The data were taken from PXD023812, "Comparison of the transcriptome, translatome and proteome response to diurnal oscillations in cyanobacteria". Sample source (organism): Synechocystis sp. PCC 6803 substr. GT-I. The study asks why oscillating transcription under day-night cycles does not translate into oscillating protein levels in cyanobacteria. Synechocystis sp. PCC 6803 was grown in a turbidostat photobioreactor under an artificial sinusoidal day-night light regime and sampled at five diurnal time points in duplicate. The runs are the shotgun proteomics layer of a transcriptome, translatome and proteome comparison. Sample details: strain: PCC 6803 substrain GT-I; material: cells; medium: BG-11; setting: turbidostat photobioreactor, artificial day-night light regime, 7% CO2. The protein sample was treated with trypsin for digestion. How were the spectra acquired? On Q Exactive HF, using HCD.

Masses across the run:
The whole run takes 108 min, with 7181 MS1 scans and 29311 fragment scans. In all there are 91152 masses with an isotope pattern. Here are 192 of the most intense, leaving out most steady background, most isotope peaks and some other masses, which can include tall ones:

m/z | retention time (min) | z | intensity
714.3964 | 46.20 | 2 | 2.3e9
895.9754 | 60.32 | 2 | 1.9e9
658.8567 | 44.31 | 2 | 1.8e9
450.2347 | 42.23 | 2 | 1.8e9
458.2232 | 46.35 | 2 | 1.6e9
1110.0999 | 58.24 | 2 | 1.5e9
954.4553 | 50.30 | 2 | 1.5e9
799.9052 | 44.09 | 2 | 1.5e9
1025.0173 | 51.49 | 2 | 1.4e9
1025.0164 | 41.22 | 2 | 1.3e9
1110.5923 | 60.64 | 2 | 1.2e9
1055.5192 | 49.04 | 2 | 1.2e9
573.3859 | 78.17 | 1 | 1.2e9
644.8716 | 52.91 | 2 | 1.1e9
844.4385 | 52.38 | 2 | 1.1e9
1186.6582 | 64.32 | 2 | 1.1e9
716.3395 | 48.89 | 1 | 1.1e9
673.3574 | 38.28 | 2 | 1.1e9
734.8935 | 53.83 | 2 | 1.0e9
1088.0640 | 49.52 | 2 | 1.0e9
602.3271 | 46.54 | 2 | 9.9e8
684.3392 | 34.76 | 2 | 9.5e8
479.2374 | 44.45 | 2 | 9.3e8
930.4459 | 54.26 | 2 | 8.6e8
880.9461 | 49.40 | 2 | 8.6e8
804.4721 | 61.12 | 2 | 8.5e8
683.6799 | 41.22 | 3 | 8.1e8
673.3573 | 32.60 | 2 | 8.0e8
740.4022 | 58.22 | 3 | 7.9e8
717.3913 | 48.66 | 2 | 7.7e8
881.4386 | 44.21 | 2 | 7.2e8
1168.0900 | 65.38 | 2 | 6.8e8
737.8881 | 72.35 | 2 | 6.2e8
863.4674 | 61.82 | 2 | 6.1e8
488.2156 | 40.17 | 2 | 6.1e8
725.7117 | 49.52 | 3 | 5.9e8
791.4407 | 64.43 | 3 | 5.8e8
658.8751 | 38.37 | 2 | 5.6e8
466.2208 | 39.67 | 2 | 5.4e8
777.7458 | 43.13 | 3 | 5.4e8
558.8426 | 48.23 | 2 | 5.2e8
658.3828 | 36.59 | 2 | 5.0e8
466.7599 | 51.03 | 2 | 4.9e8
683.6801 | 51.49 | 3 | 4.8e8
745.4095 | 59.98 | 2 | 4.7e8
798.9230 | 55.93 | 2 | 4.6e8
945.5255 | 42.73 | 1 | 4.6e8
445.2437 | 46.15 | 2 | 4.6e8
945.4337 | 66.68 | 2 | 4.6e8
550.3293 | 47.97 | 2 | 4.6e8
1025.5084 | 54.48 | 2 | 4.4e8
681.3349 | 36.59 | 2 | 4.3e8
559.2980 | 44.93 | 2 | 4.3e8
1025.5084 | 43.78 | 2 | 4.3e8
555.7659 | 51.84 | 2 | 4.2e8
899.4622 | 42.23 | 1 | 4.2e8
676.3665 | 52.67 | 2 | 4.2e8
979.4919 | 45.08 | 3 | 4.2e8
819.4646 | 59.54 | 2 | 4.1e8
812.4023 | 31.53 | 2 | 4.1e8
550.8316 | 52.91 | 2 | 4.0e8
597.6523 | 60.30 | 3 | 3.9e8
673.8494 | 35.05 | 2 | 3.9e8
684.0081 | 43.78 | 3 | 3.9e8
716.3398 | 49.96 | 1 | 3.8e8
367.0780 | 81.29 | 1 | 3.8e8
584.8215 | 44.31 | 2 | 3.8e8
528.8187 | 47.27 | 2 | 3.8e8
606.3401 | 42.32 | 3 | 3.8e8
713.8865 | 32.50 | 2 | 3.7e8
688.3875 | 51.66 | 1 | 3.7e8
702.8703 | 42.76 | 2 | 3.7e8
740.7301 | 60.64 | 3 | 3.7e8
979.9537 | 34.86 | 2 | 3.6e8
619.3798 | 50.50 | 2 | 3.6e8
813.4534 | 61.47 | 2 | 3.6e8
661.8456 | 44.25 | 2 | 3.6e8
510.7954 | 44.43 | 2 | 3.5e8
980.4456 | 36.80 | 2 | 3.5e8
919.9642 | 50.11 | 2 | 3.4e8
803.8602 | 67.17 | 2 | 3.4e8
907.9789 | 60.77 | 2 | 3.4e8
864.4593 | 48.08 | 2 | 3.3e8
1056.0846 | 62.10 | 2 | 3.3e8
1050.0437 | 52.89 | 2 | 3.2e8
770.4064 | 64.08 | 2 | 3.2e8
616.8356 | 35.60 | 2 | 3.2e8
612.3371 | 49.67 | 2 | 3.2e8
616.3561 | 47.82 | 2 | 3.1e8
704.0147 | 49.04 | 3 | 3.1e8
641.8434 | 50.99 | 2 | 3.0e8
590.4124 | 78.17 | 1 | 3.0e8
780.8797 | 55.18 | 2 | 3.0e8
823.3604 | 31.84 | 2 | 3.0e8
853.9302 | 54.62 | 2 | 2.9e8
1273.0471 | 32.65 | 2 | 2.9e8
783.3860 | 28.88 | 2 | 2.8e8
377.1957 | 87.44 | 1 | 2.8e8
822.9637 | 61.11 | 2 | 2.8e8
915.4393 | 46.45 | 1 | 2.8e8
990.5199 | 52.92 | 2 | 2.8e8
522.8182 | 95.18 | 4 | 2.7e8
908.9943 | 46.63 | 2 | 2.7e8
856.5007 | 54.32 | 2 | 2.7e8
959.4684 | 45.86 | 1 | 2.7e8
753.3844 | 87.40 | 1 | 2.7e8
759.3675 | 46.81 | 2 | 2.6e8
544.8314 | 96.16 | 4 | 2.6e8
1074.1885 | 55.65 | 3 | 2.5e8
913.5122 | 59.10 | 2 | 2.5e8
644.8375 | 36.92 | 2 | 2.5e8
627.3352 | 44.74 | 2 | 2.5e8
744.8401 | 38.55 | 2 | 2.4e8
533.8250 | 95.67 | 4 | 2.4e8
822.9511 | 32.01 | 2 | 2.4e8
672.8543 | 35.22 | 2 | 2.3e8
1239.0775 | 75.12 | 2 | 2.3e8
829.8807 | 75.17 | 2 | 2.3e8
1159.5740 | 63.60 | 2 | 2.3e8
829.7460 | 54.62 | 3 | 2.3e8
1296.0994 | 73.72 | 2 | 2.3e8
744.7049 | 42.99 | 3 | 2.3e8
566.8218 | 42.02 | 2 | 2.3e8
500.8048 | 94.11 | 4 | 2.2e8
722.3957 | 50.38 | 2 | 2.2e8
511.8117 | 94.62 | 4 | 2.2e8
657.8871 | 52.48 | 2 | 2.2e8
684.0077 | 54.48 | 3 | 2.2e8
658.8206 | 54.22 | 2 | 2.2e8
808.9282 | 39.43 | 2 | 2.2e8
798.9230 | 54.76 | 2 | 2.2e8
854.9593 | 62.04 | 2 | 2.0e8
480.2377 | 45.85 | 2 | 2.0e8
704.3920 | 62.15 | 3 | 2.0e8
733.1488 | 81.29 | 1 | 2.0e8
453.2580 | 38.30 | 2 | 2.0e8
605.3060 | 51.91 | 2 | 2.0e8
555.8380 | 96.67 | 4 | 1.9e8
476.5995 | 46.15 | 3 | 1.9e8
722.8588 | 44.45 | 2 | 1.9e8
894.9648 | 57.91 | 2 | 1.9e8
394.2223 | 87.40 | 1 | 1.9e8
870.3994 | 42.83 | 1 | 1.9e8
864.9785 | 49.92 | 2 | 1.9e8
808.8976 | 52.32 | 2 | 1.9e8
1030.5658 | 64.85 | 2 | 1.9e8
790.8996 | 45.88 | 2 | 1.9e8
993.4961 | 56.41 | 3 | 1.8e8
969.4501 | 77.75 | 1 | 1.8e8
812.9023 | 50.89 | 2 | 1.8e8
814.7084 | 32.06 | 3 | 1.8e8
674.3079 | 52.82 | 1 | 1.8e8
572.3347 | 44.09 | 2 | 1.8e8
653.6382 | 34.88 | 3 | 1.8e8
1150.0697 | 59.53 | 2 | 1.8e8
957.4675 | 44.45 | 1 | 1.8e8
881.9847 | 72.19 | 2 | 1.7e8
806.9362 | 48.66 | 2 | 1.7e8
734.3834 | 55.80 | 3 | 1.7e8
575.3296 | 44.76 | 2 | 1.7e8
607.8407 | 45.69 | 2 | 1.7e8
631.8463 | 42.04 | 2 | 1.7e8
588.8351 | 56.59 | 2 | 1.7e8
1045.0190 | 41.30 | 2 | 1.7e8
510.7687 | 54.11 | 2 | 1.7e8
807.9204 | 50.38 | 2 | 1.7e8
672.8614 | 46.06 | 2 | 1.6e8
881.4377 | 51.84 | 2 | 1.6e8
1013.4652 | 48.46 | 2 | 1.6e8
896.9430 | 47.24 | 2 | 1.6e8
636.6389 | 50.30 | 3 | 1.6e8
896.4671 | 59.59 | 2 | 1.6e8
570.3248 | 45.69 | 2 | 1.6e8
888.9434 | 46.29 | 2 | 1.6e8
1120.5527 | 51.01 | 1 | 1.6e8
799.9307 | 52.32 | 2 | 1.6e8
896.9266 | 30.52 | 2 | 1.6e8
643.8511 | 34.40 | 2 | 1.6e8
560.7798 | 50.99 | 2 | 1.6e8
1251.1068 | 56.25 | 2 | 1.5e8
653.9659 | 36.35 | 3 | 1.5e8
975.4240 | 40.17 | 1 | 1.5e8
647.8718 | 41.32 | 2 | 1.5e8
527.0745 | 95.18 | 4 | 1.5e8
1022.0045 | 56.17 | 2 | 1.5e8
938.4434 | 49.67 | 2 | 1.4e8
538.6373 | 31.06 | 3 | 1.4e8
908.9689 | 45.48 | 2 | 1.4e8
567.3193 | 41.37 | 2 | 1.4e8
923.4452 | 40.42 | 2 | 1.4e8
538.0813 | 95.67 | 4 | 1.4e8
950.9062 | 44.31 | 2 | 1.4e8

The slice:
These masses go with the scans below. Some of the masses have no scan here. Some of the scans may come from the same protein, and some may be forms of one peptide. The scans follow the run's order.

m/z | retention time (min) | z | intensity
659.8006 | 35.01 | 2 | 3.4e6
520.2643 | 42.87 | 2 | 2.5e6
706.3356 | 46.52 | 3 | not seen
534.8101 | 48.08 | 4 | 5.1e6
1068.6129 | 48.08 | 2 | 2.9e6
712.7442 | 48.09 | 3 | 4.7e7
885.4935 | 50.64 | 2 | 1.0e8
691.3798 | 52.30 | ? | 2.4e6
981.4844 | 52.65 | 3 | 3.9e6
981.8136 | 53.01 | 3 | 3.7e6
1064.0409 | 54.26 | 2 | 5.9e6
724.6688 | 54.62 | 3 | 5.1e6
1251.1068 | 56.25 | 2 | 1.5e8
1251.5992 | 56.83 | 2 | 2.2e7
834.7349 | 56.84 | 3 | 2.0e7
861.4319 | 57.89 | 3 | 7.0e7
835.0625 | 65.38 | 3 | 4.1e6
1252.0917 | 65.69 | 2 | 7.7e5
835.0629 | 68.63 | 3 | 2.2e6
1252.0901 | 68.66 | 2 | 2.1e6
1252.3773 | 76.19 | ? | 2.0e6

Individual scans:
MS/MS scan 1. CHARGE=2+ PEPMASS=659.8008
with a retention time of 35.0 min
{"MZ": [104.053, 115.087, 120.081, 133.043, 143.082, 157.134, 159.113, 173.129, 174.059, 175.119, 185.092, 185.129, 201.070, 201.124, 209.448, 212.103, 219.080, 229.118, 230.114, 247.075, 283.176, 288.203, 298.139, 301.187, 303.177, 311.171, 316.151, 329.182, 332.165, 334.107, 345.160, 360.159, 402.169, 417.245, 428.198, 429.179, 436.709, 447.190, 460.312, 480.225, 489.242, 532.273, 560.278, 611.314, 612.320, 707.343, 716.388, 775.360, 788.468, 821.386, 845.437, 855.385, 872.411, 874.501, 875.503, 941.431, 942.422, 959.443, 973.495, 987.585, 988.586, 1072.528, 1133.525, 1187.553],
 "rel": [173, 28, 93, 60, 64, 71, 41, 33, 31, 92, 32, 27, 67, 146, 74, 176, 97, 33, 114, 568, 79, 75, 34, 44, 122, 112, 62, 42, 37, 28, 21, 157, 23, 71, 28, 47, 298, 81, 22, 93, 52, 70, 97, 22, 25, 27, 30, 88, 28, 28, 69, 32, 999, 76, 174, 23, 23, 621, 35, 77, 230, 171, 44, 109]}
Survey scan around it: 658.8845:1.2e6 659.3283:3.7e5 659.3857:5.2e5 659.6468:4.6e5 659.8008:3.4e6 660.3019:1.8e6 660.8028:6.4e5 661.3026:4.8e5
Interpreted peaks: 175.119 (y1 +R), 288.203 (y2 +L), 417.245 (y3 +E), 532.273 (y4 +D), 775.360 (y6 +NE), 872.411 (y7 +P), 436.709 (y7++), 959.443 (y8 +S), 480.225 (y8++), 1072.528 (y9 +I), 1187.553 (y10 +D), 247.075 (b2 +MD), 360.159 (b3 +I), 447.190 (b4 +S), 855.385 (y7-NH3), 428.198 (y7-NH3++), 941.431 (y8-H2O), 942.422 (y8-NH3), 429.179 (b4-H2O), 219.080 (a2), 332.165 (a3), 173.129 (internal IS-CO), 185.092 (internal SP), 201.124 (internal IS), 212.103 (internal PN), 229.118 (internal DI), 298.139 (internal DIS-H2O), 316.151 (internal DIS), 104.053 (imm. M)
Sequence: MDISPNEDELR
Match probability: 99%
Competing matches: none
Apparently also in the isolation window: AASVISANAATIVK/2 at m/z 658.38, with 143.082 (b2), 230.114 (b3), 329.182 (b4), 460.312 (y4), 874.501 (y9), 987.585 (y10)

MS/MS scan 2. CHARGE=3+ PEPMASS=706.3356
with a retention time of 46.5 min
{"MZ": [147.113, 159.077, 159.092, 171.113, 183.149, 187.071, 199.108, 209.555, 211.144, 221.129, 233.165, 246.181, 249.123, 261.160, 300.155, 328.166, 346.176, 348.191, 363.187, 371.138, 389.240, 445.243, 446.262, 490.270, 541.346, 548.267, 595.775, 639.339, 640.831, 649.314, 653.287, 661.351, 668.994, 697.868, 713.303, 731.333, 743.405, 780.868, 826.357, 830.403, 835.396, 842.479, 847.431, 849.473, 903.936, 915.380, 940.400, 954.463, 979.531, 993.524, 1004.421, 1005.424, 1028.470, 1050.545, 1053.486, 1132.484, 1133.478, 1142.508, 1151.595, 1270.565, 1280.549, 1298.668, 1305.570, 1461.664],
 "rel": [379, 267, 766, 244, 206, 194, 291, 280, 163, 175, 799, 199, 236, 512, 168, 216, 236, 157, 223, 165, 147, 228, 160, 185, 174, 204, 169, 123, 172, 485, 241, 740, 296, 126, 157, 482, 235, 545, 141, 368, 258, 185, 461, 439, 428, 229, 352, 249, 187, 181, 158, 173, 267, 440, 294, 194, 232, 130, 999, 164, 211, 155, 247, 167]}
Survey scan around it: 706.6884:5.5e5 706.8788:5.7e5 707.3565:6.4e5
Interpreted peaks: 147.113 (y1 +K), 246.181 (y2 +V), 446.262 (y4 +AE), 661.351 (y6 +SQ), 847.431 (y7 +W), 187.071 (b2 +DA), 300.155 (b3 +I), 915.380 (b8), 1028.470 (b9 +L), 1142.508 (b10 +N), 1270.565 (b11 +Q), 830.403 (y7-NH3), 159.077 (a2), 159.092 (imm. W)
Sequence: DAIFDHSELNQWSQAEVK
Match probability: 99%
Competing matches: none

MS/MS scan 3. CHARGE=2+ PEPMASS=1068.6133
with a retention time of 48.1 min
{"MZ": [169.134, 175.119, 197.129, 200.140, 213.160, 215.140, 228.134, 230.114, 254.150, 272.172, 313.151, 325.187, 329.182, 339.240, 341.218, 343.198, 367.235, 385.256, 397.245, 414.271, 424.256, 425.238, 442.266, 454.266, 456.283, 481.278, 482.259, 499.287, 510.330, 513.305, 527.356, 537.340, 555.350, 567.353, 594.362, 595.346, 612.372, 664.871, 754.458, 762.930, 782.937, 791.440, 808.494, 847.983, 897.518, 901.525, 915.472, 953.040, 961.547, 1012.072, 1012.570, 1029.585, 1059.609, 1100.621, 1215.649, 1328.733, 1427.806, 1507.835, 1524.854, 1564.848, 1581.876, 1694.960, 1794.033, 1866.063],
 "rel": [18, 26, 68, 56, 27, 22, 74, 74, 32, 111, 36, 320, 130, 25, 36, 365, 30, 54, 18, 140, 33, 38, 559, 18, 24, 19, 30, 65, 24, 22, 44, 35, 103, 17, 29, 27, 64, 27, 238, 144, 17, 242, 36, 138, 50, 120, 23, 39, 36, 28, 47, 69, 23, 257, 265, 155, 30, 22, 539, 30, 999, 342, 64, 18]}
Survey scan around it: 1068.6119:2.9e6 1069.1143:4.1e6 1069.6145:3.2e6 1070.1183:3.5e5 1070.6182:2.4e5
Interpreted peaks: 175.119 (y1 +R), 272.172 (y2 +P), 385.256 (y3 +L), 754.458 (y7), 901.525 (y8 +F), 1029.585 (y9 +Q), 1100.621 (y10 +A), 1215.649 (y11 +D), 1328.733 (y12 +I), 664.871 (y12++), 1427.806 (y13 +V), 1524.854 (y14 +P), 762.930 (y14++), 1581.876 (y15 +G), 791.440 (y15++), 1694.960 (y16 +I), 847.983 (y16++), 1794.033 (y17 +V), 897.518 (y17++), 961.547 (y18++ +Q), 1012.072 (y19++ +T), 215.140 (b2 +IT), 343.198 (b3 +Q), 442.266 (b4 +V), 555.350 (b5 +I), 612.372 (b6 +G), 808.494 (b8 +PV), 1507.835 (y14-NH3), 1564.848 (y15-NH3), 953.040 (y18-NH3++), 197.129 (b2-H2O), 325.187 (b3-H2O), 424.256 (b4-H2O), 425.238 (b4-NH3), 537.340 (b5-H2O), 594.362 (b6-H2O), 595.346 (b6-NH3), 414.271 (a4), 527.356 (a5), 1059.609 (p-H2O++), 200.140 (internal QV-CO), 213.160 (internal VI), 228.134 (internal QV), 230.114 (internal TQ), 254.150 (internal GPV), 329.182 (internal TQV), 339.240 (internal KLP), 341.218 (internal QVI), 367.235 (internal VIGP), 1012.570 (y19++ 13C)
Sequence: ITQVIGPVIDAQFPSGKLPR
Match probability: 99%
Competing matches: none

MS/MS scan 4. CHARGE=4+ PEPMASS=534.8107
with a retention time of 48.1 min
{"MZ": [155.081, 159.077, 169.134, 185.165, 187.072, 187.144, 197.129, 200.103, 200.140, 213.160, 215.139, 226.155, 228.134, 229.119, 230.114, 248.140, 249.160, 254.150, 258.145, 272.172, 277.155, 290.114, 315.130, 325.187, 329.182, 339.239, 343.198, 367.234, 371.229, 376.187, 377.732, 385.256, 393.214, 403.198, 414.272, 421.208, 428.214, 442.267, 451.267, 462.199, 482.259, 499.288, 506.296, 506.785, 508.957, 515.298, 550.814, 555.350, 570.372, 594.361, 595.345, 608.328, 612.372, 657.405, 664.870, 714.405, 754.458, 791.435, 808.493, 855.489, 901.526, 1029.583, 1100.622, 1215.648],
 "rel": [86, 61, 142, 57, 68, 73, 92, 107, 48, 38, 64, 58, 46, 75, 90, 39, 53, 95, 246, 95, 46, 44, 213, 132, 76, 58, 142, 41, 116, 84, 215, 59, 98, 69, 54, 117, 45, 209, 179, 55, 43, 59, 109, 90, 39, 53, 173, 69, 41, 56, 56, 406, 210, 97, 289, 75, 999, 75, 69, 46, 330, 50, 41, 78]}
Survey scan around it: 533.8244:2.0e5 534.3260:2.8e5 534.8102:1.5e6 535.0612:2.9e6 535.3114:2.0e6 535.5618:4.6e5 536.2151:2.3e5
Same neutral mass as scan 3, in a different charge state and at about the same time. Shared peaks include scan 3's y3, y7, y8, y9, y10, y11, y12++ and y15++.
Interpreted peaks: 272.172 (y2 +PR), 385.256 (y3 +L), 570.372 (y5 +GK), 657.405 (y6 +S), 754.458 (y7 +P), 377.732 (y7++), 901.526 (y8 +F), 451.267 (y8++), 1029.583 (y9 +Q), 515.298 (y9++), 1100.622 (y10 +A), 550.814 (y10++), 1215.648 (y11 +D), 608.328 (y11++), 664.870 (y12++ +I), 714.405 (y13++ +V), 508.957 (y14+++ +P), 791.435 (y15++ +G), 215.139 (b2 +IT), 343.198 (b3 +Q), 442.267 (b4 +V), 555.350 (b5 +I), 612.372 (b6 +G), 808.493 (b8 +PV), 506.296 (y9-H2O++), 506.785 (y9-NH3++), 197.129 (b2-H2O), 325.187 (b3-H2O), 594.361 (b6-H2O), 595.345 (b6-NH3), 187.144 (a2), 414.272 (a4), 155.081 (internal GP), 159.077 (internal DA-CO), 185.165 (internal VI-CO), 187.072 (internal DA), 200.103 (internal AQ), 200.140 (internal QV-CO), 213.160 (internal VI), 228.134 (internal QV), 229.119 (internal ID), 230.114 (internal TQ), 254.150 (internal GPV), 315.130 (internal DAQ), 329.182 (internal TQV), 339.239 (internal KLP), 367.234 (internal VIGP), 428.214 (internal IDAQ), 462.199 (internal DAQF)
Sequence: ITQVIGPVIDAQFPSGKLPR
Match probability: 99%
Competing matches: none

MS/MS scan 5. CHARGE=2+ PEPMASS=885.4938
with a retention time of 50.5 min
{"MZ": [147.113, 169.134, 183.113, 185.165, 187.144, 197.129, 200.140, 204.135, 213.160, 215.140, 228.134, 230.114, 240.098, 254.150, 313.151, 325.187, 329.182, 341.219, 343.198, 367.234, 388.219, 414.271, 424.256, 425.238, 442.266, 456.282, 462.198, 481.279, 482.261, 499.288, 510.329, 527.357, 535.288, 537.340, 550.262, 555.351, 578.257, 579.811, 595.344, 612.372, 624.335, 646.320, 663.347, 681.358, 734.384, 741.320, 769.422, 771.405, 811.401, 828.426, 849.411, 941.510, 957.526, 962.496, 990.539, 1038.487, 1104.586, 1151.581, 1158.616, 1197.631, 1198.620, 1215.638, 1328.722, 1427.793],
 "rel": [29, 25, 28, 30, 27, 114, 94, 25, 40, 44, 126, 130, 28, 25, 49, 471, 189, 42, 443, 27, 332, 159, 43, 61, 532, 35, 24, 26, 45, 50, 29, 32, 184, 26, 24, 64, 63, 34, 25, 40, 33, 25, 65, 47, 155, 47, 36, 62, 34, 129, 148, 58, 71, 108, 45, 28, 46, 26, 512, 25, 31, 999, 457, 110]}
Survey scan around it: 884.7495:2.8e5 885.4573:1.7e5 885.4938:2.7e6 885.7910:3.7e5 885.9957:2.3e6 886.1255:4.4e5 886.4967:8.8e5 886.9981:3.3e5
Compared with scan 3, this peptide measures about 366.24 Da lighter. The peaks in common include that scan's b2, b3, b4, b5 and b6. Shifted by that mass: that scan's y7 to 388.219 (y4 here), y8 to 535.288 (y5 here), y9 to 663.347 (y6 here), y10 to 734.384 (y7 here), y11 to 849.411 (y8 here).
Interpreted peaks: 147.113 (y1 +K), 204.135 (y2 +G), 388.219 (y4 +PS), 535.288 (y5 +F), 663.347 (y6 +Q), 734.384 (y7 +A), 849.411 (y8 +D), 962.496 (y9 +I), 1158.616 (y11 +PV), 579.811 (y11++), 1215.638 (y12 +G), 1328.722 (y13 +I), 1427.793 (y14 +V), 215.140 (b2 +IT), 343.198 (b3 +Q), 442.266 (b4 +V), 555.351 (b5 +I), 612.372 (b6 +G), 646.320 (y6-NH3), 1197.631 (y12-H2O), 1198.620 (y12-NH3), 769.422 (y15-H2O++), 197.129 (b2-H2O), 325.187 (b3-H2O), 424.256 (b4-H2O), 425.238 (b4-NH3), 537.340 (b5-H2O), 595.344 (b6-NH3), 187.144 (a2), 414.271 (a4), 527.357 (a5), 185.165 (internal VI-CO), 200.140 (internal QV-CO), 213.160 (internal VI), 228.134 (internal QV), 230.114 (internal TQ), 254.150 (internal GPV), 329.182 (internal TQV), 341.219 (internal QVI), 367.234 (internal VIGP), 462.198 (internal DAQF), 624.335 (internal PVIDAQ)
Sequence: ITQVIGPVIDAQFPSGK
Match probability: 99%
Competing matches: none

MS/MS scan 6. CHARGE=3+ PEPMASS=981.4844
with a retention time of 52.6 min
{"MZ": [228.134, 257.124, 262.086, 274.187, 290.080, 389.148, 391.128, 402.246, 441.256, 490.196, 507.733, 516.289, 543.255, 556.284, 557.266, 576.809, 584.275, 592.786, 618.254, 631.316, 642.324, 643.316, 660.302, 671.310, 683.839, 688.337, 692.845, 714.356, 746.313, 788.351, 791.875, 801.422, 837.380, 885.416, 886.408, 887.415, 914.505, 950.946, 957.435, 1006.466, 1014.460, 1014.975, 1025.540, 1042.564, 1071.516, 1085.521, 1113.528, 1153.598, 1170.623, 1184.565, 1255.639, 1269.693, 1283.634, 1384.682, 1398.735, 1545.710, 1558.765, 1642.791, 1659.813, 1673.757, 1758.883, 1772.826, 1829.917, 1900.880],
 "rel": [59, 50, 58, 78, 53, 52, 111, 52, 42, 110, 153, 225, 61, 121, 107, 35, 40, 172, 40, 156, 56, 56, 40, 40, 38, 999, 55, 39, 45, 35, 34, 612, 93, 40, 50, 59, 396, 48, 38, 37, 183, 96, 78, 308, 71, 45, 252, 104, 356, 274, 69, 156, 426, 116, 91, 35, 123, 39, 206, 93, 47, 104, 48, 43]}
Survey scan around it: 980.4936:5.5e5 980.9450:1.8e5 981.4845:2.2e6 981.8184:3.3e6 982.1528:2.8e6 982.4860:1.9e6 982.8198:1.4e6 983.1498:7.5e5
Interpreted peaks: 274.187 (y2 +VR), 402.246 (y3 +Q), 516.289 (y4 +N), 631.316 (y5 +D), 688.337 (y6 +G), 801.422 (y7 +L), 914.505 (y8 +L), 1042.564 (y9 +Q), 1170.623 (y10 +Q), 1269.693 (y11 +V), 1398.735 (y12 +E), 1558.765 (y13 +C[+57.0215]), 1659.813 (y14 +T), 1758.883 (y15 +V), 1829.917 (y16 +A), 228.134 (b2 +VQ), 441.256 (b4 +GR), 556.284 (b5 +N[+0.9840]), 643.316 (b6 +S), 714.356 (b7 +A), 885.416 (b9 +GN), 1014.460 (b10 +E), 507.733 (b10++), 1113.528 (b11 +V), 557.266 (b11++), 1184.565 (b12 +A), 592.786 (b12++), 1283.634 (b13 +V), 642.324 (b13++), 1384.682 (b14 +T), 692.845 (b14++), 1673.757 (b16 +C[+57.0215]E), 837.380 (b16++), 1772.826 (b17 +V), 1900.880 (b18 +Q), 950.946 (b18++), 1014.975 (b19++ +Q), 1071.516 (b20++ +L), 671.310 (y6-NH3), 1025.540 (y9-NH3), 1153.598 (y10-NH3), 576.809 (y10-H2O++), 1642.791 (y14-NH3), 584.275 (b12-NH3++), 683.839 (b14-H2O++), 1006.466 (b19-NH3++), 1255.639 (a13), 257.124 (internal QQ), 262.086 (internal TC[+57.0215]), 290.080 (internal C[+57.0215]E), 389.148 (internal C[+57.0215]EV), 391.128 (internal TC[+57.0215]E), 490.196 (internal VTC[+57.0215]E)
Sequence: VQGRN[+0.9840]SAGNEVAVTC[+57.0215]EVQQLLGDNQVR
Match probability: 98%
Competing matches: none

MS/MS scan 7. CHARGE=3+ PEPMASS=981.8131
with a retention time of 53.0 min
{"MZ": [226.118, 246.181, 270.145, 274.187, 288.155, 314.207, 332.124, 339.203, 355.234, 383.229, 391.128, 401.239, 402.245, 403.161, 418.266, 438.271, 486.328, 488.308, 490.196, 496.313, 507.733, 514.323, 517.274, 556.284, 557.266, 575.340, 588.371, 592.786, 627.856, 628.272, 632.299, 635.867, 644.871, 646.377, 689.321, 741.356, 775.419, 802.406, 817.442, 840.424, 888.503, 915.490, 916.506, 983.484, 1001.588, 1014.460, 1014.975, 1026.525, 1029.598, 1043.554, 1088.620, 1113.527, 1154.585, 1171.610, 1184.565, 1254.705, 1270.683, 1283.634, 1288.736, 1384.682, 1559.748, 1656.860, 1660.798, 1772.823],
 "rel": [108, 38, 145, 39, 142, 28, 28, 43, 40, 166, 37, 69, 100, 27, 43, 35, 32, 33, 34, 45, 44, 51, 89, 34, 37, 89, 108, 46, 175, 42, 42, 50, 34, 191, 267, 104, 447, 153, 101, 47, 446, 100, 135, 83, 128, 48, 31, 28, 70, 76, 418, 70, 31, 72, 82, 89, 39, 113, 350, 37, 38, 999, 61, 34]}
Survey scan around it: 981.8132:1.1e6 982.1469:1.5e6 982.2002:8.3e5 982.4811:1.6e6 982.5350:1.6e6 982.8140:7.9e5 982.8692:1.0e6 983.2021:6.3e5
Relative to scan 6, the neutral mass is about 0.99 Da heavier. Shared peaks include scan 6's b12, b12++, b13, b14, b17, b19++, y2 and y3. Shifted by that mass: that scan's y4 to 517.274, y5 to 632.299, y6 to 689.321, y7 to 802.406, y8 to 915.490.
Interpreted peaks: 274.187 (y2 +VR), 402.245 (y3 +Q), 517.274 (y4 +N[+0.9840]), 632.299 (y5 +D), 689.321 (y6 +G), 802.406 (y7 +L), 915.490 (y8 +L), 1043.554 (y9 +Q), 1171.610 (y10 +Q), 1270.683 (y11 +V), 1559.748 (y13 +C[+57.0215]E), 1660.798 (y14 +T), 556.284 (b5), 1014.460 (b10), 507.733 (b10++), 1113.527 (b11 +V), 557.266 (b11++), 1184.565 (b12 +A), 592.786 (b12++), 1283.634 (b13 +V), 1384.682 (b14 +T), 1772.823 (b17 +C[+57.0215]EV), 1014.975 (b19++ +QQ), 1026.525 (y9-NH3), 1154.585 (y10-NH3), 355.234 (internal QLL), 391.128 (internal TC[+57.0215]E), 490.196 (internal VTC[+57.0215]E)
Sequence: VQGRN[+0.9840]SAGNEVAVTC[+57.0215]EVQQLLGDN[+0.9840]QVR
Match probability: 75%
Competing matches: VQ[+0.9840]GRNSAGNEVAVTC[+57.0215]EVQQLLGDN[+0.9840]QVR (10%)
Same sequence; the site is what is uncertain.

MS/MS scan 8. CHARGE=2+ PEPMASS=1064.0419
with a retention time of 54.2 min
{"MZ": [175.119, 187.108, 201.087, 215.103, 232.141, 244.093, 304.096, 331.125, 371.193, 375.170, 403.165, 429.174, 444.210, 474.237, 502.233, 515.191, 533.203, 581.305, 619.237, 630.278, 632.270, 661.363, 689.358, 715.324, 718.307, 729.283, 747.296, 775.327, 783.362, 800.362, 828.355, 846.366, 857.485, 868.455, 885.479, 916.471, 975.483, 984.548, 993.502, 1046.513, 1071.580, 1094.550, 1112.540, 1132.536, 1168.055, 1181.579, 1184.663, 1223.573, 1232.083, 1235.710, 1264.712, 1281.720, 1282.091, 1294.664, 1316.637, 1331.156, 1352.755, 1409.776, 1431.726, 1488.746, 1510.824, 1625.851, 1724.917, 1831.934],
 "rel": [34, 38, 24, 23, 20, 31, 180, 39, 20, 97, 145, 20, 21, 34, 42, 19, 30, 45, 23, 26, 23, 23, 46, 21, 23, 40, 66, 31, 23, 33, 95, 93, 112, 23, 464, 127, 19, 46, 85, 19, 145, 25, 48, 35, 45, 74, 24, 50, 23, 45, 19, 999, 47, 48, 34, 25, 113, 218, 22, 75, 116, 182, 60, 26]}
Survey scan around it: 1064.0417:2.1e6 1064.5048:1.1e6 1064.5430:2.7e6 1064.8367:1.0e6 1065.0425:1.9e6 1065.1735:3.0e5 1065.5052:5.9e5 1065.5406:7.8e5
Interpreted peaks: 175.119 (y1 +R), 232.141 (y2 +G), 689.358 (y7), 885.479 (y9 +PV), 984.548 (y10 +V), 1071.580 (y11 +S), 1184.663 (y12 +I), 1281.720 (y13 +P), 1352.755 (y14 +A), 1409.776 (y15 +G), 1510.824 (y16 +T), 1625.851 (y17 +D), 1724.917 (y18 +V), 304.096 (b3 +GMD), 403.165 (b4 +V), 502.233 (b5 +V), 718.307 (b7 +DT), 775.327 (b8 +G), 846.366 (b9 +A), 868.455 (y9-NH3), 828.355 (b9-H2O), 375.170 (a4), 474.237 (a5), 187.108 (internal SV), 215.103 (internal DV), 244.093 (internal GT[+27.9949]G)
Sequence: GMDVVDTGAPISVPVGT[+27.9949]GTLGR
Match probability: 45%
Competing matches: GMDVVDTGAPISVPVGTGT[+27.9949]LGR (40%); another sequence or form (15%)
Same sequence; the site is what is uncertain.

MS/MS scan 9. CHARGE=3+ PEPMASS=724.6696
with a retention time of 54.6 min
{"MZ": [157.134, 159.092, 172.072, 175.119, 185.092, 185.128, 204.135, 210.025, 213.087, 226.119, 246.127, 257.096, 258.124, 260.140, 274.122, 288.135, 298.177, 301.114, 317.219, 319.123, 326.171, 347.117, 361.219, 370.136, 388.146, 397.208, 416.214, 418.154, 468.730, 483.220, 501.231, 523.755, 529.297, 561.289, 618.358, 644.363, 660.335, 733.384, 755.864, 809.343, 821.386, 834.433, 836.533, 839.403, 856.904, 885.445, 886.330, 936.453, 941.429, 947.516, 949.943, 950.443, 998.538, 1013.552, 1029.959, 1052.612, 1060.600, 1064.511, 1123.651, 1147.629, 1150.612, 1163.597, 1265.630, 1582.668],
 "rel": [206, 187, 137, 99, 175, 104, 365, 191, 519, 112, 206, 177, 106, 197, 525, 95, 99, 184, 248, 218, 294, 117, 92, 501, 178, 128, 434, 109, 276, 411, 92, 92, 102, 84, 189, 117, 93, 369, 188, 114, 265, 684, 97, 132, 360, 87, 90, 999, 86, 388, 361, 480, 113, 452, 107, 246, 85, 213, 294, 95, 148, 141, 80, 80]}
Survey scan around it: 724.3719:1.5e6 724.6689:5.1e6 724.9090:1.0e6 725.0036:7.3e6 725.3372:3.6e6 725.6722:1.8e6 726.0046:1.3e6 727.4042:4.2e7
Interpreted peaks: 204.135 (y2 +GK), 317.219 (y3 +L), 561.289 (y5 +ED), 1013.552 (y9), 1150.612 (y10 +H), 1265.630 (y11 +D), 755.864 (y13++ +NM), 821.386 (y14++ +M), 856.904 (y15++ +A), 949.943 (y16++ +W), 1029.959 (y17++ +C[+57.0215]), 274.122 (b2 +IC[+57.0215]), 941.429 (y16-NH3++), 246.127 (a2), 418.154 (internal C[+57.0215]WA), 159.092 (imm. W), 950.443 (y16++ 13C)
Sequence: IC[+57.0215]WAMNMDHPLELEDLGK
Match probability: 99%
Competing matches: none

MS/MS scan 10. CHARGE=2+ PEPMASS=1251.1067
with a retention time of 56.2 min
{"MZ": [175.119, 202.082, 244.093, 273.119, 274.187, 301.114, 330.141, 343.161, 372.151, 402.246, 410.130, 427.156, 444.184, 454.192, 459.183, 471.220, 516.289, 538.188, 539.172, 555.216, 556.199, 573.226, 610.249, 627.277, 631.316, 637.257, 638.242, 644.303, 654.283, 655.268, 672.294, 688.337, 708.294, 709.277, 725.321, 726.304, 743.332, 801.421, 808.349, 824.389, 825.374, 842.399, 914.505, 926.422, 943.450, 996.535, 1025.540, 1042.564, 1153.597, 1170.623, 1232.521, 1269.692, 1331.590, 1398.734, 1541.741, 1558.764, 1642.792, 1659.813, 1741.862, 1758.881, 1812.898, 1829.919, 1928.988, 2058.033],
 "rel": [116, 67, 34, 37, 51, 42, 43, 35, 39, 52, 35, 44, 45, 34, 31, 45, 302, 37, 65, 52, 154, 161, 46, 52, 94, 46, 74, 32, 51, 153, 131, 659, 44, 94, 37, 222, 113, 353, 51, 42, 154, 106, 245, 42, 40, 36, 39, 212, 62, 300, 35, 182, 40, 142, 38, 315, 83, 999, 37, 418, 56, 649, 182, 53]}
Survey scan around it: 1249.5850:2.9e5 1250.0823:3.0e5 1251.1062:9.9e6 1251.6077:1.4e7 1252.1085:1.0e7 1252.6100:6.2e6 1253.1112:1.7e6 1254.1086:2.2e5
Against scan 6, the neutral mass is about 441.23 Da lighter. Shared peaks include that scan's y9, y10, y11, y12, y13, y14, y15 and y16. Moved by the same mass: scan 6's b6 to 202.082 (b2 here), b7 to 273.119 (b3 here), b9 to 444.184 (b5 here), b10 to 573.226 (b6 here), b11 to 672.294 (b7 here).
Interpreted peaks: 175.119 (y1 +R), 274.187 (y2 +V), 402.246 (y3 +Q), 516.289 (y4 +N), 631.316 (y5 +D), 688.337 (y6 +G), 801.421 (y7 +L), 914.505 (y8 +L), 1042.564 (y9 +Q), 1170.623 (y10 +Q), 1269.692 (y11 +V), 1398.734 (y12 +E), 1558.764 (y13 +C[+57.0215]), 1659.813 (y14 +T), 1758.881 (y15 +V), 1829.919 (y16 +A), 1928.988 (y17 +V), 2058.033 (y18 +E), 202.082 (b2 +NS), 273.119 (b3 +A), 330.141 (b4 +G), 444.184 (b5 +N), 573.226 (b6 +E), 672.294 (b7 +V), 743.332 (b8 +A), 842.399 (b9 +V), 943.450 (b10 +T), 1232.521 (b12 +C[+57.0215]E), 1331.590 (b13 +V), 1025.540 (y9-NH3), 1153.597 (y10-NH3), 1541.741 (y13-NH3), 1642.792 (y14-NH3), 1741.862 (y15-NH3), 1812.898 (y16-NH3), 427.156 (b5-NH3), 555.216 (b6-H2O), 556.199 (b6-NH3), 654.283 (b7-H2O), 655.268 (b7-NH3), 725.321 (b8-H2O), 726.304 (b8-NH3), 824.389 (b9-H2O), 825.374 (b9-NH3), 926.422 (b10-NH3), 644.303 (a7), 244.093 (internal NE), 301.114 (internal GNE), 343.161 (internal NEV), 372.151 (internal AGNE)
Sequence: NSAGNEVAVTC[+57.0215]EVQQLLGDNQVR
Match probability: 99%
Competing matches: none

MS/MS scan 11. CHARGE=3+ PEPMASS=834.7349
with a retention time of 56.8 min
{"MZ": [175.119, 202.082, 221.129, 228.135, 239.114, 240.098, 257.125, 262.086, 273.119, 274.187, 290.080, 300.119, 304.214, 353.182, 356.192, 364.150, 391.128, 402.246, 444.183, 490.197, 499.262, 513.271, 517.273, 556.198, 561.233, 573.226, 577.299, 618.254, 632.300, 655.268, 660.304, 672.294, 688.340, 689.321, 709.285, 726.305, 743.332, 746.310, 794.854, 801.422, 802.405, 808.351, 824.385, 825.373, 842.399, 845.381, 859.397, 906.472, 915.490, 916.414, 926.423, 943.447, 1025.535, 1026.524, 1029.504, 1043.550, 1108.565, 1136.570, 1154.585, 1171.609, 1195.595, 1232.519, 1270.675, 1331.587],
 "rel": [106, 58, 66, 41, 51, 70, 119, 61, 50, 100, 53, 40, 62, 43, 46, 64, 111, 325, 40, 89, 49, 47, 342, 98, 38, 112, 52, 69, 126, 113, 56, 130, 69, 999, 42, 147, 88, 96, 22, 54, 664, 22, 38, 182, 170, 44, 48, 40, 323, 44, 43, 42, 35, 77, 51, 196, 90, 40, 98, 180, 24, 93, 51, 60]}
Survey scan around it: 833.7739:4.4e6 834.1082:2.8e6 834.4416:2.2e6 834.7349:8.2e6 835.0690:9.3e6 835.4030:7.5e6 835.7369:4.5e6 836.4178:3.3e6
Relative to scan 10, this peptide measures about 0.98 Da heavier. Shared peaks include that scan's b8, b9, b10, b12, b13, y1, y2 and y3. Shifted by that mass: that scan's y4 to 517.273, y5 to 632.300, y6 to 689.321, y7 to 802.405, y8 to 915.490.
Interpreted peaks: 175.119 (y1 +R), 274.187 (y2 +V), 402.246 (y3 +Q), 517.273 (y4 +N[+0.9840]), 632.300 (y5 +D), 689.321 (y6 +G), 802.405 (y7 +L), 915.490 (y8 +L), 1043.550 (y9 +Q), 1171.609 (y10 +Q), 1270.675 (y11 +V), 202.082 (b2 +NS), 273.119 (b3 +A), 444.183 (b5 +GN), 573.226 (b6 +E), 672.294 (b7 +V), 743.332 (b8 +A), 842.399 (b9 +V), 943.447 (b10 +T), 1232.519 (b12 +C[+57.0215]E), 1331.587 (b13 +V), 499.262 (y4-H2O), 1025.535 (y9-H2O), 1026.524 (y9-NH3), 513.271 (y9-H2O++), 1154.585 (y10-NH3), 577.299 (y10-H2O++), 556.198 (b6-NH3), 655.268 (b7-NH3), 726.305 (b8-NH3), 824.385 (b9-H2O), 825.373 (b9-NH3), 926.423 (b10-NH3), 228.135 (internal VQ), 257.125 (internal QQ), 262.086 (internal TC[+57.0215]), 290.080 (internal C[+57.0215]E), 356.192 (internal VQQ), 391.128 (internal TC[+57.0215]E), 490.197 (internal VTC[+57.0215]E)
Sequence: NSAGNEVAVTC[+57.0215]EVQQLLGDN[+0.9840]QVR
Match probability: 98%
Competing matches: none

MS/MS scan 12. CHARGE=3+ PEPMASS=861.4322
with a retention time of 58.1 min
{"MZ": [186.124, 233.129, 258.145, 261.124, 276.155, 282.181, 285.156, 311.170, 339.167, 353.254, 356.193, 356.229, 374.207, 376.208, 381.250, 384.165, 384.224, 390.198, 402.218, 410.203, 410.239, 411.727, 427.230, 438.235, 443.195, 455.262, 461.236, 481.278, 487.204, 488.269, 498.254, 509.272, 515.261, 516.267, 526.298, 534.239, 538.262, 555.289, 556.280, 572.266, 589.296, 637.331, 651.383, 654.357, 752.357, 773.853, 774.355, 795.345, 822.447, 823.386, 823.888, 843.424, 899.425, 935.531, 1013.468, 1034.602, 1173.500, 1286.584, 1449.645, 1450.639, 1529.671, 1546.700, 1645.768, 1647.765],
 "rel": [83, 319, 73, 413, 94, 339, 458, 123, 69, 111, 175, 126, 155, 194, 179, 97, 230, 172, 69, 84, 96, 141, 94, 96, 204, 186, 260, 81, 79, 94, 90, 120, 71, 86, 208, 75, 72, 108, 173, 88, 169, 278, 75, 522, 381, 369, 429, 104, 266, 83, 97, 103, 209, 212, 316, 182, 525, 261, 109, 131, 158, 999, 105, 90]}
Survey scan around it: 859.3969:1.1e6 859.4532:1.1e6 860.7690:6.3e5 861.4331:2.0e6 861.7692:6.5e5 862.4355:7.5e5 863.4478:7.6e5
Interpreted peaks: 276.155 (y2 +EK), 390.198 (y3 +N), 461.236 (y4 +A), 589.296 (y5 +Q), 752.357 (y6 +Y), 899.425 (y7 +F), 1013.468 (y8 +N), 1173.500 (y9 +C[+57.0215]), 1286.584 (y10 +L), 1449.645 (y11 +Y), 1546.700 (y12 +P), 773.853 (y12++), 1645.768 (y13 +V), 823.386 (y13++), 285.156 (b3 +VAN), 384.224 (b4 +V), 455.262 (b5 +A), 526.298 (b6 +A), 654.357 (b7 +Q), 822.447 (b9 +PA), 935.531 (b10 +I), 1034.602 (b11 +V), 258.145 (y2-H2O), 572.266 (y5-NH3), 1529.671 (y12-NH3), 438.235 (b5-NH3), 509.272 (b6-NH3), 637.331 (b7-NH3), 356.229 (a4), 233.129 (internal PY-CO), 261.124 (internal PY), 282.181 (internal PAI), 356.193 (internal ANVA), 374.207 (internal PYL), 381.250 (internal PAIV), 410.239 (internal QPAI), 534.239 (internal PYLC[+57.0215]), 795.345 (internal PYLC[+57.0215]NF), 774.355 (y12++ 13C), 823.888 (y13++ 13C), 1450.639 (y11 13C)
Sequence: VANVAAQPAIVPYLC[+57.0215]NFYQANEK picked at isotope +2
Match probability: 90%
Competing matches: none

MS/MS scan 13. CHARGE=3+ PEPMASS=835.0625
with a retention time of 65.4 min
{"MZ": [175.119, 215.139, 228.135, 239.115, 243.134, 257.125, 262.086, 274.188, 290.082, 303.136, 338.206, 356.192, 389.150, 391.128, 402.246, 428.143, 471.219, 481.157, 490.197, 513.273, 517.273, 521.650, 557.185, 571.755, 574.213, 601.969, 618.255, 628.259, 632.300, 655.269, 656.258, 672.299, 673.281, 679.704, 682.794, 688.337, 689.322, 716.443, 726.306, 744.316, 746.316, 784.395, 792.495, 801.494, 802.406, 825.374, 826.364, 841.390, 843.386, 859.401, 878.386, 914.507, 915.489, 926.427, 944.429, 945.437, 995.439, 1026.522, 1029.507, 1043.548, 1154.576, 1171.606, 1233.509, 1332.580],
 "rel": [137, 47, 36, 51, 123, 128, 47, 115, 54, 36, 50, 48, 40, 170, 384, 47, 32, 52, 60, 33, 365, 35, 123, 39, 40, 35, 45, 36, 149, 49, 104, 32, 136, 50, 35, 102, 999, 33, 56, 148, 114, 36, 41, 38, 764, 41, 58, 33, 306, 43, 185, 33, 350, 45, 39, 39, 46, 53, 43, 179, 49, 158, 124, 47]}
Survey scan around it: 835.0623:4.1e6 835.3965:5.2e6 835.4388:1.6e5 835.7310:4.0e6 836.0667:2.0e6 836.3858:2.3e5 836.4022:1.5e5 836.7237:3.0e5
Compared with scan 11, this peptide measures about 0.98 Da heavier. Shared peaks include that scan's y3, y4, y5, y6, y7, y8, y9 and y10. Shifted by that mass: scan 11's b6 to 574.213, b7 to 673.281, b8 to 744.316, b9 to 843.386, b10 to 944.429.
Interpreted peaks: 175.119 (y1 +R), 274.188 (y2 +V), 402.246 (y3 +Q), 517.273 (y4 +N[+0.9840]), 632.300 (y5 +D), 689.322 (y6 +G), 802.406 (y7 +L), 915.489 (y8 +L), 1043.548 (y9 +Q), 1171.606 (y10 +Q), 574.213 (b6), 673.281 (b7 +V), 744.316 (b8 +A), 843.386 (b9 +V), 944.429 (b10 +T), 1233.509 (b12 +C[+57.0215]E), 1332.580 (b13 +V), 672.299 (y6-NH3), 784.395 (y7-H2O), 1026.522 (y9-NH3), 513.273 (y9-H2O++), 1154.576 (y10-NH3), 428.143 (b5-NH3), 557.185 (b6-NH3), 655.269 (b7-H2O), 656.258 (b7-NH3), 726.306 (b8-H2O), 825.374 (b9-H2O), 826.364 (b9-NH3), 926.427 (b10-H2O), 228.135 (internal VQ), 257.125 (internal QQ), 262.086 (internal TC[+57.0215]), 290.082 (internal C[+57.0215]E), 356.192 (internal VQQ), 389.150 (internal C[+57.0215]EV), 391.128 (internal TC[+57.0215]E), 490.197 (internal VTC[+57.0215]E), 945.437 (b10 13C)
Sequence: N[+0.9840]SAGNEVAVTC[+57.0215]EVQQLLGDN[+0.9840]QVR
Match probability: 75%
Competing matches: NSAGN[+0.9840]EVAVTC[+57.0215]EVQQLLGDN[+0.9840]QVR (20%)
Same sequence; the site is what is uncertain.

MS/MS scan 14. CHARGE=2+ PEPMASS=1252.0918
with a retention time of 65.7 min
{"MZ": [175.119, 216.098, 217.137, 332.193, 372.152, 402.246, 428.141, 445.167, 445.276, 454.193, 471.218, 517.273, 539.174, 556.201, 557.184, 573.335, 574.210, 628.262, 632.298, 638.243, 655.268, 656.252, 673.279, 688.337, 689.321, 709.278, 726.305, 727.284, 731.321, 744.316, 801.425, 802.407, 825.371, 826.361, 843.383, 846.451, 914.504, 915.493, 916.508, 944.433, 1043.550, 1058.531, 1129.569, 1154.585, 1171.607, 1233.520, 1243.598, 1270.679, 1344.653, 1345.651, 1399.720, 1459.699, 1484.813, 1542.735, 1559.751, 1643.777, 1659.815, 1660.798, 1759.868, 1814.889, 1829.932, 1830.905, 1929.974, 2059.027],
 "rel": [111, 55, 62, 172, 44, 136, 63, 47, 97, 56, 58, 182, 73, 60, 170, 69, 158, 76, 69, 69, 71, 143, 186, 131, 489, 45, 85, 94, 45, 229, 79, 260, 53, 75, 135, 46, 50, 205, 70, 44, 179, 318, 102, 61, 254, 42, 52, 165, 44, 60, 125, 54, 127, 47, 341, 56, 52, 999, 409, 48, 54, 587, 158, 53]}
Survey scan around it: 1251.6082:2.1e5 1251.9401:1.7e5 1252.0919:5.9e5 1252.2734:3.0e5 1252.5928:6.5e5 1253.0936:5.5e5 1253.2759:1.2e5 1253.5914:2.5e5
Against scan 11, this peptide measures about 0.99 Da heavier. Recurring here: scan 11's y4, y5, y6, y7, y8, y9, y10 and y11. Shifted by that mass: that scan's b5 to 445.167, b6 to 574.210, b7 to 673.279, b8 to 744.316, b9 to 843.383.
Interpreted peaks: 175.119 (y1 +R), 402.246 (y3 +QV), 517.273 (y4 +N[+0.9840]), 632.298 (y5 +D), 689.321 (y6 +G), 802.407 (y7 +L), 915.493 (y8 +L), 1043.550 (y9 +Q), 1171.607 (y10 +Q), 1270.679 (y11 +V), 1399.720 (y12 +E), 1559.751 (y13 +C[+57.0215]), 1660.798 (y14 +T), 1759.868 (y15 +V), 1830.905 (y16 +A), 1929.974 (y17 +V), 2059.027 (y18 +E), 445.167 (b5), 574.210 (b6 +E), 673.279 (b7 +V), 744.316 (b8 +A), 843.383 (b9 +V), 944.433 (b10 +T), 1233.520 (b12 +C[+57.0215]E), 1154.585 (y10-NH3), 1542.735 (y13-NH3), 1643.777 (y14-NH3), 428.141 (b5-NH3), 556.201 (b6-H2O), 557.184 (b6-NH3), 655.268 (b7-H2O), 656.252 (b7-NH3), 726.305 (b8-H2O), 727.284 (b8-NH3), 825.371 (b9-H2O), 826.361 (b9-NH3), 216.098 (internal SAG)
Sequence: NSAGN[+0.9840]EVAVTC[+57.0215]EVQQLLGDN[+0.9840]QVR
Match probability: 65%
Competing matches: N[+0.9840]SAGNEVAVTC[+57.0215]EVQQLLGDN[+0.9840]QVR (25%)
Same sequence; the site is what is uncertain.

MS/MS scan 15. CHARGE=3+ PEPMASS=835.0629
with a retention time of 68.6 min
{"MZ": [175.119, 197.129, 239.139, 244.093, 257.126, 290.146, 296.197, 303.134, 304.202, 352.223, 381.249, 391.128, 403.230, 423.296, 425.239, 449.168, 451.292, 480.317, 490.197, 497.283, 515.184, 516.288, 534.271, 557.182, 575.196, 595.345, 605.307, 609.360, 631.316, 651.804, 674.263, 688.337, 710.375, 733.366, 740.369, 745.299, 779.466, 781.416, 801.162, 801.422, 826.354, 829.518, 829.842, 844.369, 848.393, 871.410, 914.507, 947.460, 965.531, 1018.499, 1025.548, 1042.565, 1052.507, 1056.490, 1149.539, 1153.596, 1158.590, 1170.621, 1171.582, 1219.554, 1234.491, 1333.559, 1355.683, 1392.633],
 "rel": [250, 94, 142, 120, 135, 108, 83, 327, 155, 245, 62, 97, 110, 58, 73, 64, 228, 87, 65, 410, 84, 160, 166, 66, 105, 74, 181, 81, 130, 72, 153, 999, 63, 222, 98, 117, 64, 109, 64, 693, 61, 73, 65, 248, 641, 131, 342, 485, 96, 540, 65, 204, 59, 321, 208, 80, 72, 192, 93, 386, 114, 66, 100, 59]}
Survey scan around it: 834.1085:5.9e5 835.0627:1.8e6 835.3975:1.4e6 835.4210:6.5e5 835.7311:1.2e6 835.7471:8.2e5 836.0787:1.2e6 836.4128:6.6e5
Compared with scan 10, this peptide measures about 1.97 Da heavier. Recurring here: scan 10's y1, y4, y5, y6, y7, y8, y9 and y10. Moved by the same mass: that scan's b6 to 575.196, b7 to 674.263, b8 to 745.299, b9 to 844.369, b12 to 1234.491.
Interpreted peaks: 175.119 (y1 +R), 516.288 (y4 +NQV), 631.316 (y5 +D), 688.337 (y6 +G), 801.422 (y7 +L), 914.507 (y8 +L), 1042.565 (y9 +Q), 1170.621 (y10 +Q), 575.196 (b6), 674.263 (b7 +V), 745.299 (b8 +A), 844.369 (b9 +V), 1234.491 (b12 +TC[+57.0215]E), 1333.559 (b13 +V), 1153.596 (y10-NH3), 557.182 (b6-H2O), 826.354 (b9-H2O), 244.093 (internal AGN[+0.9840]), 391.128 (internal TC[+57.0215]E), 490.197 (internal VTC[+57.0215]E)
Sequence: N[+0.9840]SAGN[+0.9840]EVAVTC[+57.0215]EVQQLLGDNQVR
Match probability: 95%
Competing matches: none

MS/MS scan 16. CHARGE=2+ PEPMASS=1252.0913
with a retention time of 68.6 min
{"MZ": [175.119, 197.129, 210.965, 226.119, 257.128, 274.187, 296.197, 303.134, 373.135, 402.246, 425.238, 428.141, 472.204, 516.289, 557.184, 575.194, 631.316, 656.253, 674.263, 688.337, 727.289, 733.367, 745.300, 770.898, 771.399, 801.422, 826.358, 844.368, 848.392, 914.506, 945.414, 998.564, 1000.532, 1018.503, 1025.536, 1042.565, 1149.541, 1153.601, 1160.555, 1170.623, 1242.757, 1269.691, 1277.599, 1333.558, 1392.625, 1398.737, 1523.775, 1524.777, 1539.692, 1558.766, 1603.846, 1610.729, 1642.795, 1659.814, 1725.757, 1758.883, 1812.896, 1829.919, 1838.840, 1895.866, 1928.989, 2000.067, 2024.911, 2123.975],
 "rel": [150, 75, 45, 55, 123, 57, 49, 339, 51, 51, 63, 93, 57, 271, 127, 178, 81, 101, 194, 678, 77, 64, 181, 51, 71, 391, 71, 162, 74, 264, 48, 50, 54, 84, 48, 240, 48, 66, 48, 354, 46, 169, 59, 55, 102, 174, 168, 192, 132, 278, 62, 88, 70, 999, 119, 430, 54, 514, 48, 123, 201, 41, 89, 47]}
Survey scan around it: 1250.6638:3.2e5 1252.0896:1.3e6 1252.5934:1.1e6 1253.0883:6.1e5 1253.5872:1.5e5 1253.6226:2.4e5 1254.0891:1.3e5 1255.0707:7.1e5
Same neutral mass as scan 15, at another charge and at about the same time. Recurring here: that scan's y1, y4, y5, y6, y7, y8, y9 and y10.
Interpreted peaks: 175.119 (y1 +R), 274.187 (y2 +V), 402.246 (y3 +Q), 516.289 (y4 +N), 631.316 (y5 +D), 688.337 (y6 +G), 801.422 (y7 +L), 914.506 (y8 +L), 1042.565 (y9 +Q), 1170.623 (y10 +Q), 1269.691 (y11 +V), 1398.737 (y12 +E), 1558.766 (y13 +C[+57.0215]), 1659.814 (y14 +T), 1758.883 (y15 +V), 1829.919 (y16 +A), 1928.989 (y17 +V), 575.194 (b6), 674.263 (b7 +V), 745.300 (b8 +A), 844.368 (b9 +V), 945.414 (b10 +T), 1333.558 (b13 +C[+57.0215]EV), 1025.536 (y9-NH3), 1153.601 (y10-NH3), 1642.795 (y14-NH3), 1812.896 (y16-NH3), 428.141 (b5-H2O), 557.184 (b6-H2O), 656.253 (b7-H2O), 727.289 (b8-H2O), 826.358 (b9-H2O), 373.135 (internal AGN[+0.9840]E)
Sequence: N[+0.9840]SAGN[+0.9840]EVAVTC[+57.0215]EVQQLLGDNQVR
Match probability: 98%
Competing matches: none

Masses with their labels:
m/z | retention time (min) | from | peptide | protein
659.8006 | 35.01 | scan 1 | MDISPNEDELR | acsF1
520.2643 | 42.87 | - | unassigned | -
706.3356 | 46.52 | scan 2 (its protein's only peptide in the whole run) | DAIFDHSELNQWSQAEVK | CRISPR type III-associated protein domain-containing protein (Q6ZEB1) (rests on one peptide)
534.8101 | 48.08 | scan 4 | ITQVIGPVIDAQFPSGKLPR | atpD
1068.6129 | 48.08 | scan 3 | ITQVIGPVIDAQFPSGKLPR | atpD
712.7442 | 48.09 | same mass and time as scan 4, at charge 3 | ITQVIGPVIDAQFPSGKLPR | atpD
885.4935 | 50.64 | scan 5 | ITQVIGPVIDAQFPSGK | atpD
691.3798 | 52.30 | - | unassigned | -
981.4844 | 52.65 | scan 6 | VQGRN[+0.9840]SAGNEVAVTC[+57.0215]EVQQLLGDNQVR | atpD
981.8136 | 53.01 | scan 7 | VQGRN[+0.9840]SAGNEVAVTC[+57.0215]EVQQLLGDN[+0.9840]QVR (site uncertain) | atpD
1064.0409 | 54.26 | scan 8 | GMDVVDTGAPISVPVGT[+27.9949]GTLGR (site uncertain) | atpD
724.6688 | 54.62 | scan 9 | IC[+57.0215]WAMNMDHPLELEDLGK | sll0936
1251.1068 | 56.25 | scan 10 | NSAGNEVAVTC[+57.0215]EVQQLLGDNQVR | atpD
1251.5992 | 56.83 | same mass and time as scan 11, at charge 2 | NSAGNEVAVTC[+57.0215]EVQQLLGDN[+0.9840]QVR | atpD
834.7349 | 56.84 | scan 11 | NSAGNEVAVTC[+57.0215]EVQQLLGDN[+0.9840]QVR | atpD
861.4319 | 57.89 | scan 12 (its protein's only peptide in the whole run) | VANVAAQPAIVPYLC[+57.0215]NFYQANEK picked at isotope +2 | CRISPR type III-associated protein domain-containing protein (Q6ZEB1) (rests on one peptide)
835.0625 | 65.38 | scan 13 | N[+0.9840]SAGNEVAVTC[+57.0215]EVQQLLGDN[+0.9840]QVR (site uncertain) | atpD
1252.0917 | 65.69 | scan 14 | NSAGN[+0.9840]EVAVTC[+57.0215]EVQQLLGDN[+0.9840]QVR (site uncertain) | atpD
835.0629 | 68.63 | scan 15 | N[+0.9840]SAGN[+0.9840]EVAVTC[+57.0215]EVQQLLGDNQVR | atpD
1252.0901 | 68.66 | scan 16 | N[+0.9840]SAGN[+0.9840]EVAVTC[+57.0215]EVQQLLGDNQVR | atpD
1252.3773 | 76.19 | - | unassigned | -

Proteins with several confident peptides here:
- Scans 2 and 12: 2 peptides of CRISPR type III-associated protein domain-containing protein (sll7087, Q6ZEB1). These scans cover residues 118-140 and 145-162 of its 268 residues.
- Scans 3, 4, 5, 6, 7, 8, 10, 11, 13, 14, 15 and 16: 5 peptides of ATP synthase subunit beta (atpD, P26527). These scans cover residues 13-32, 39-65 and 78-99 of its 483 residues.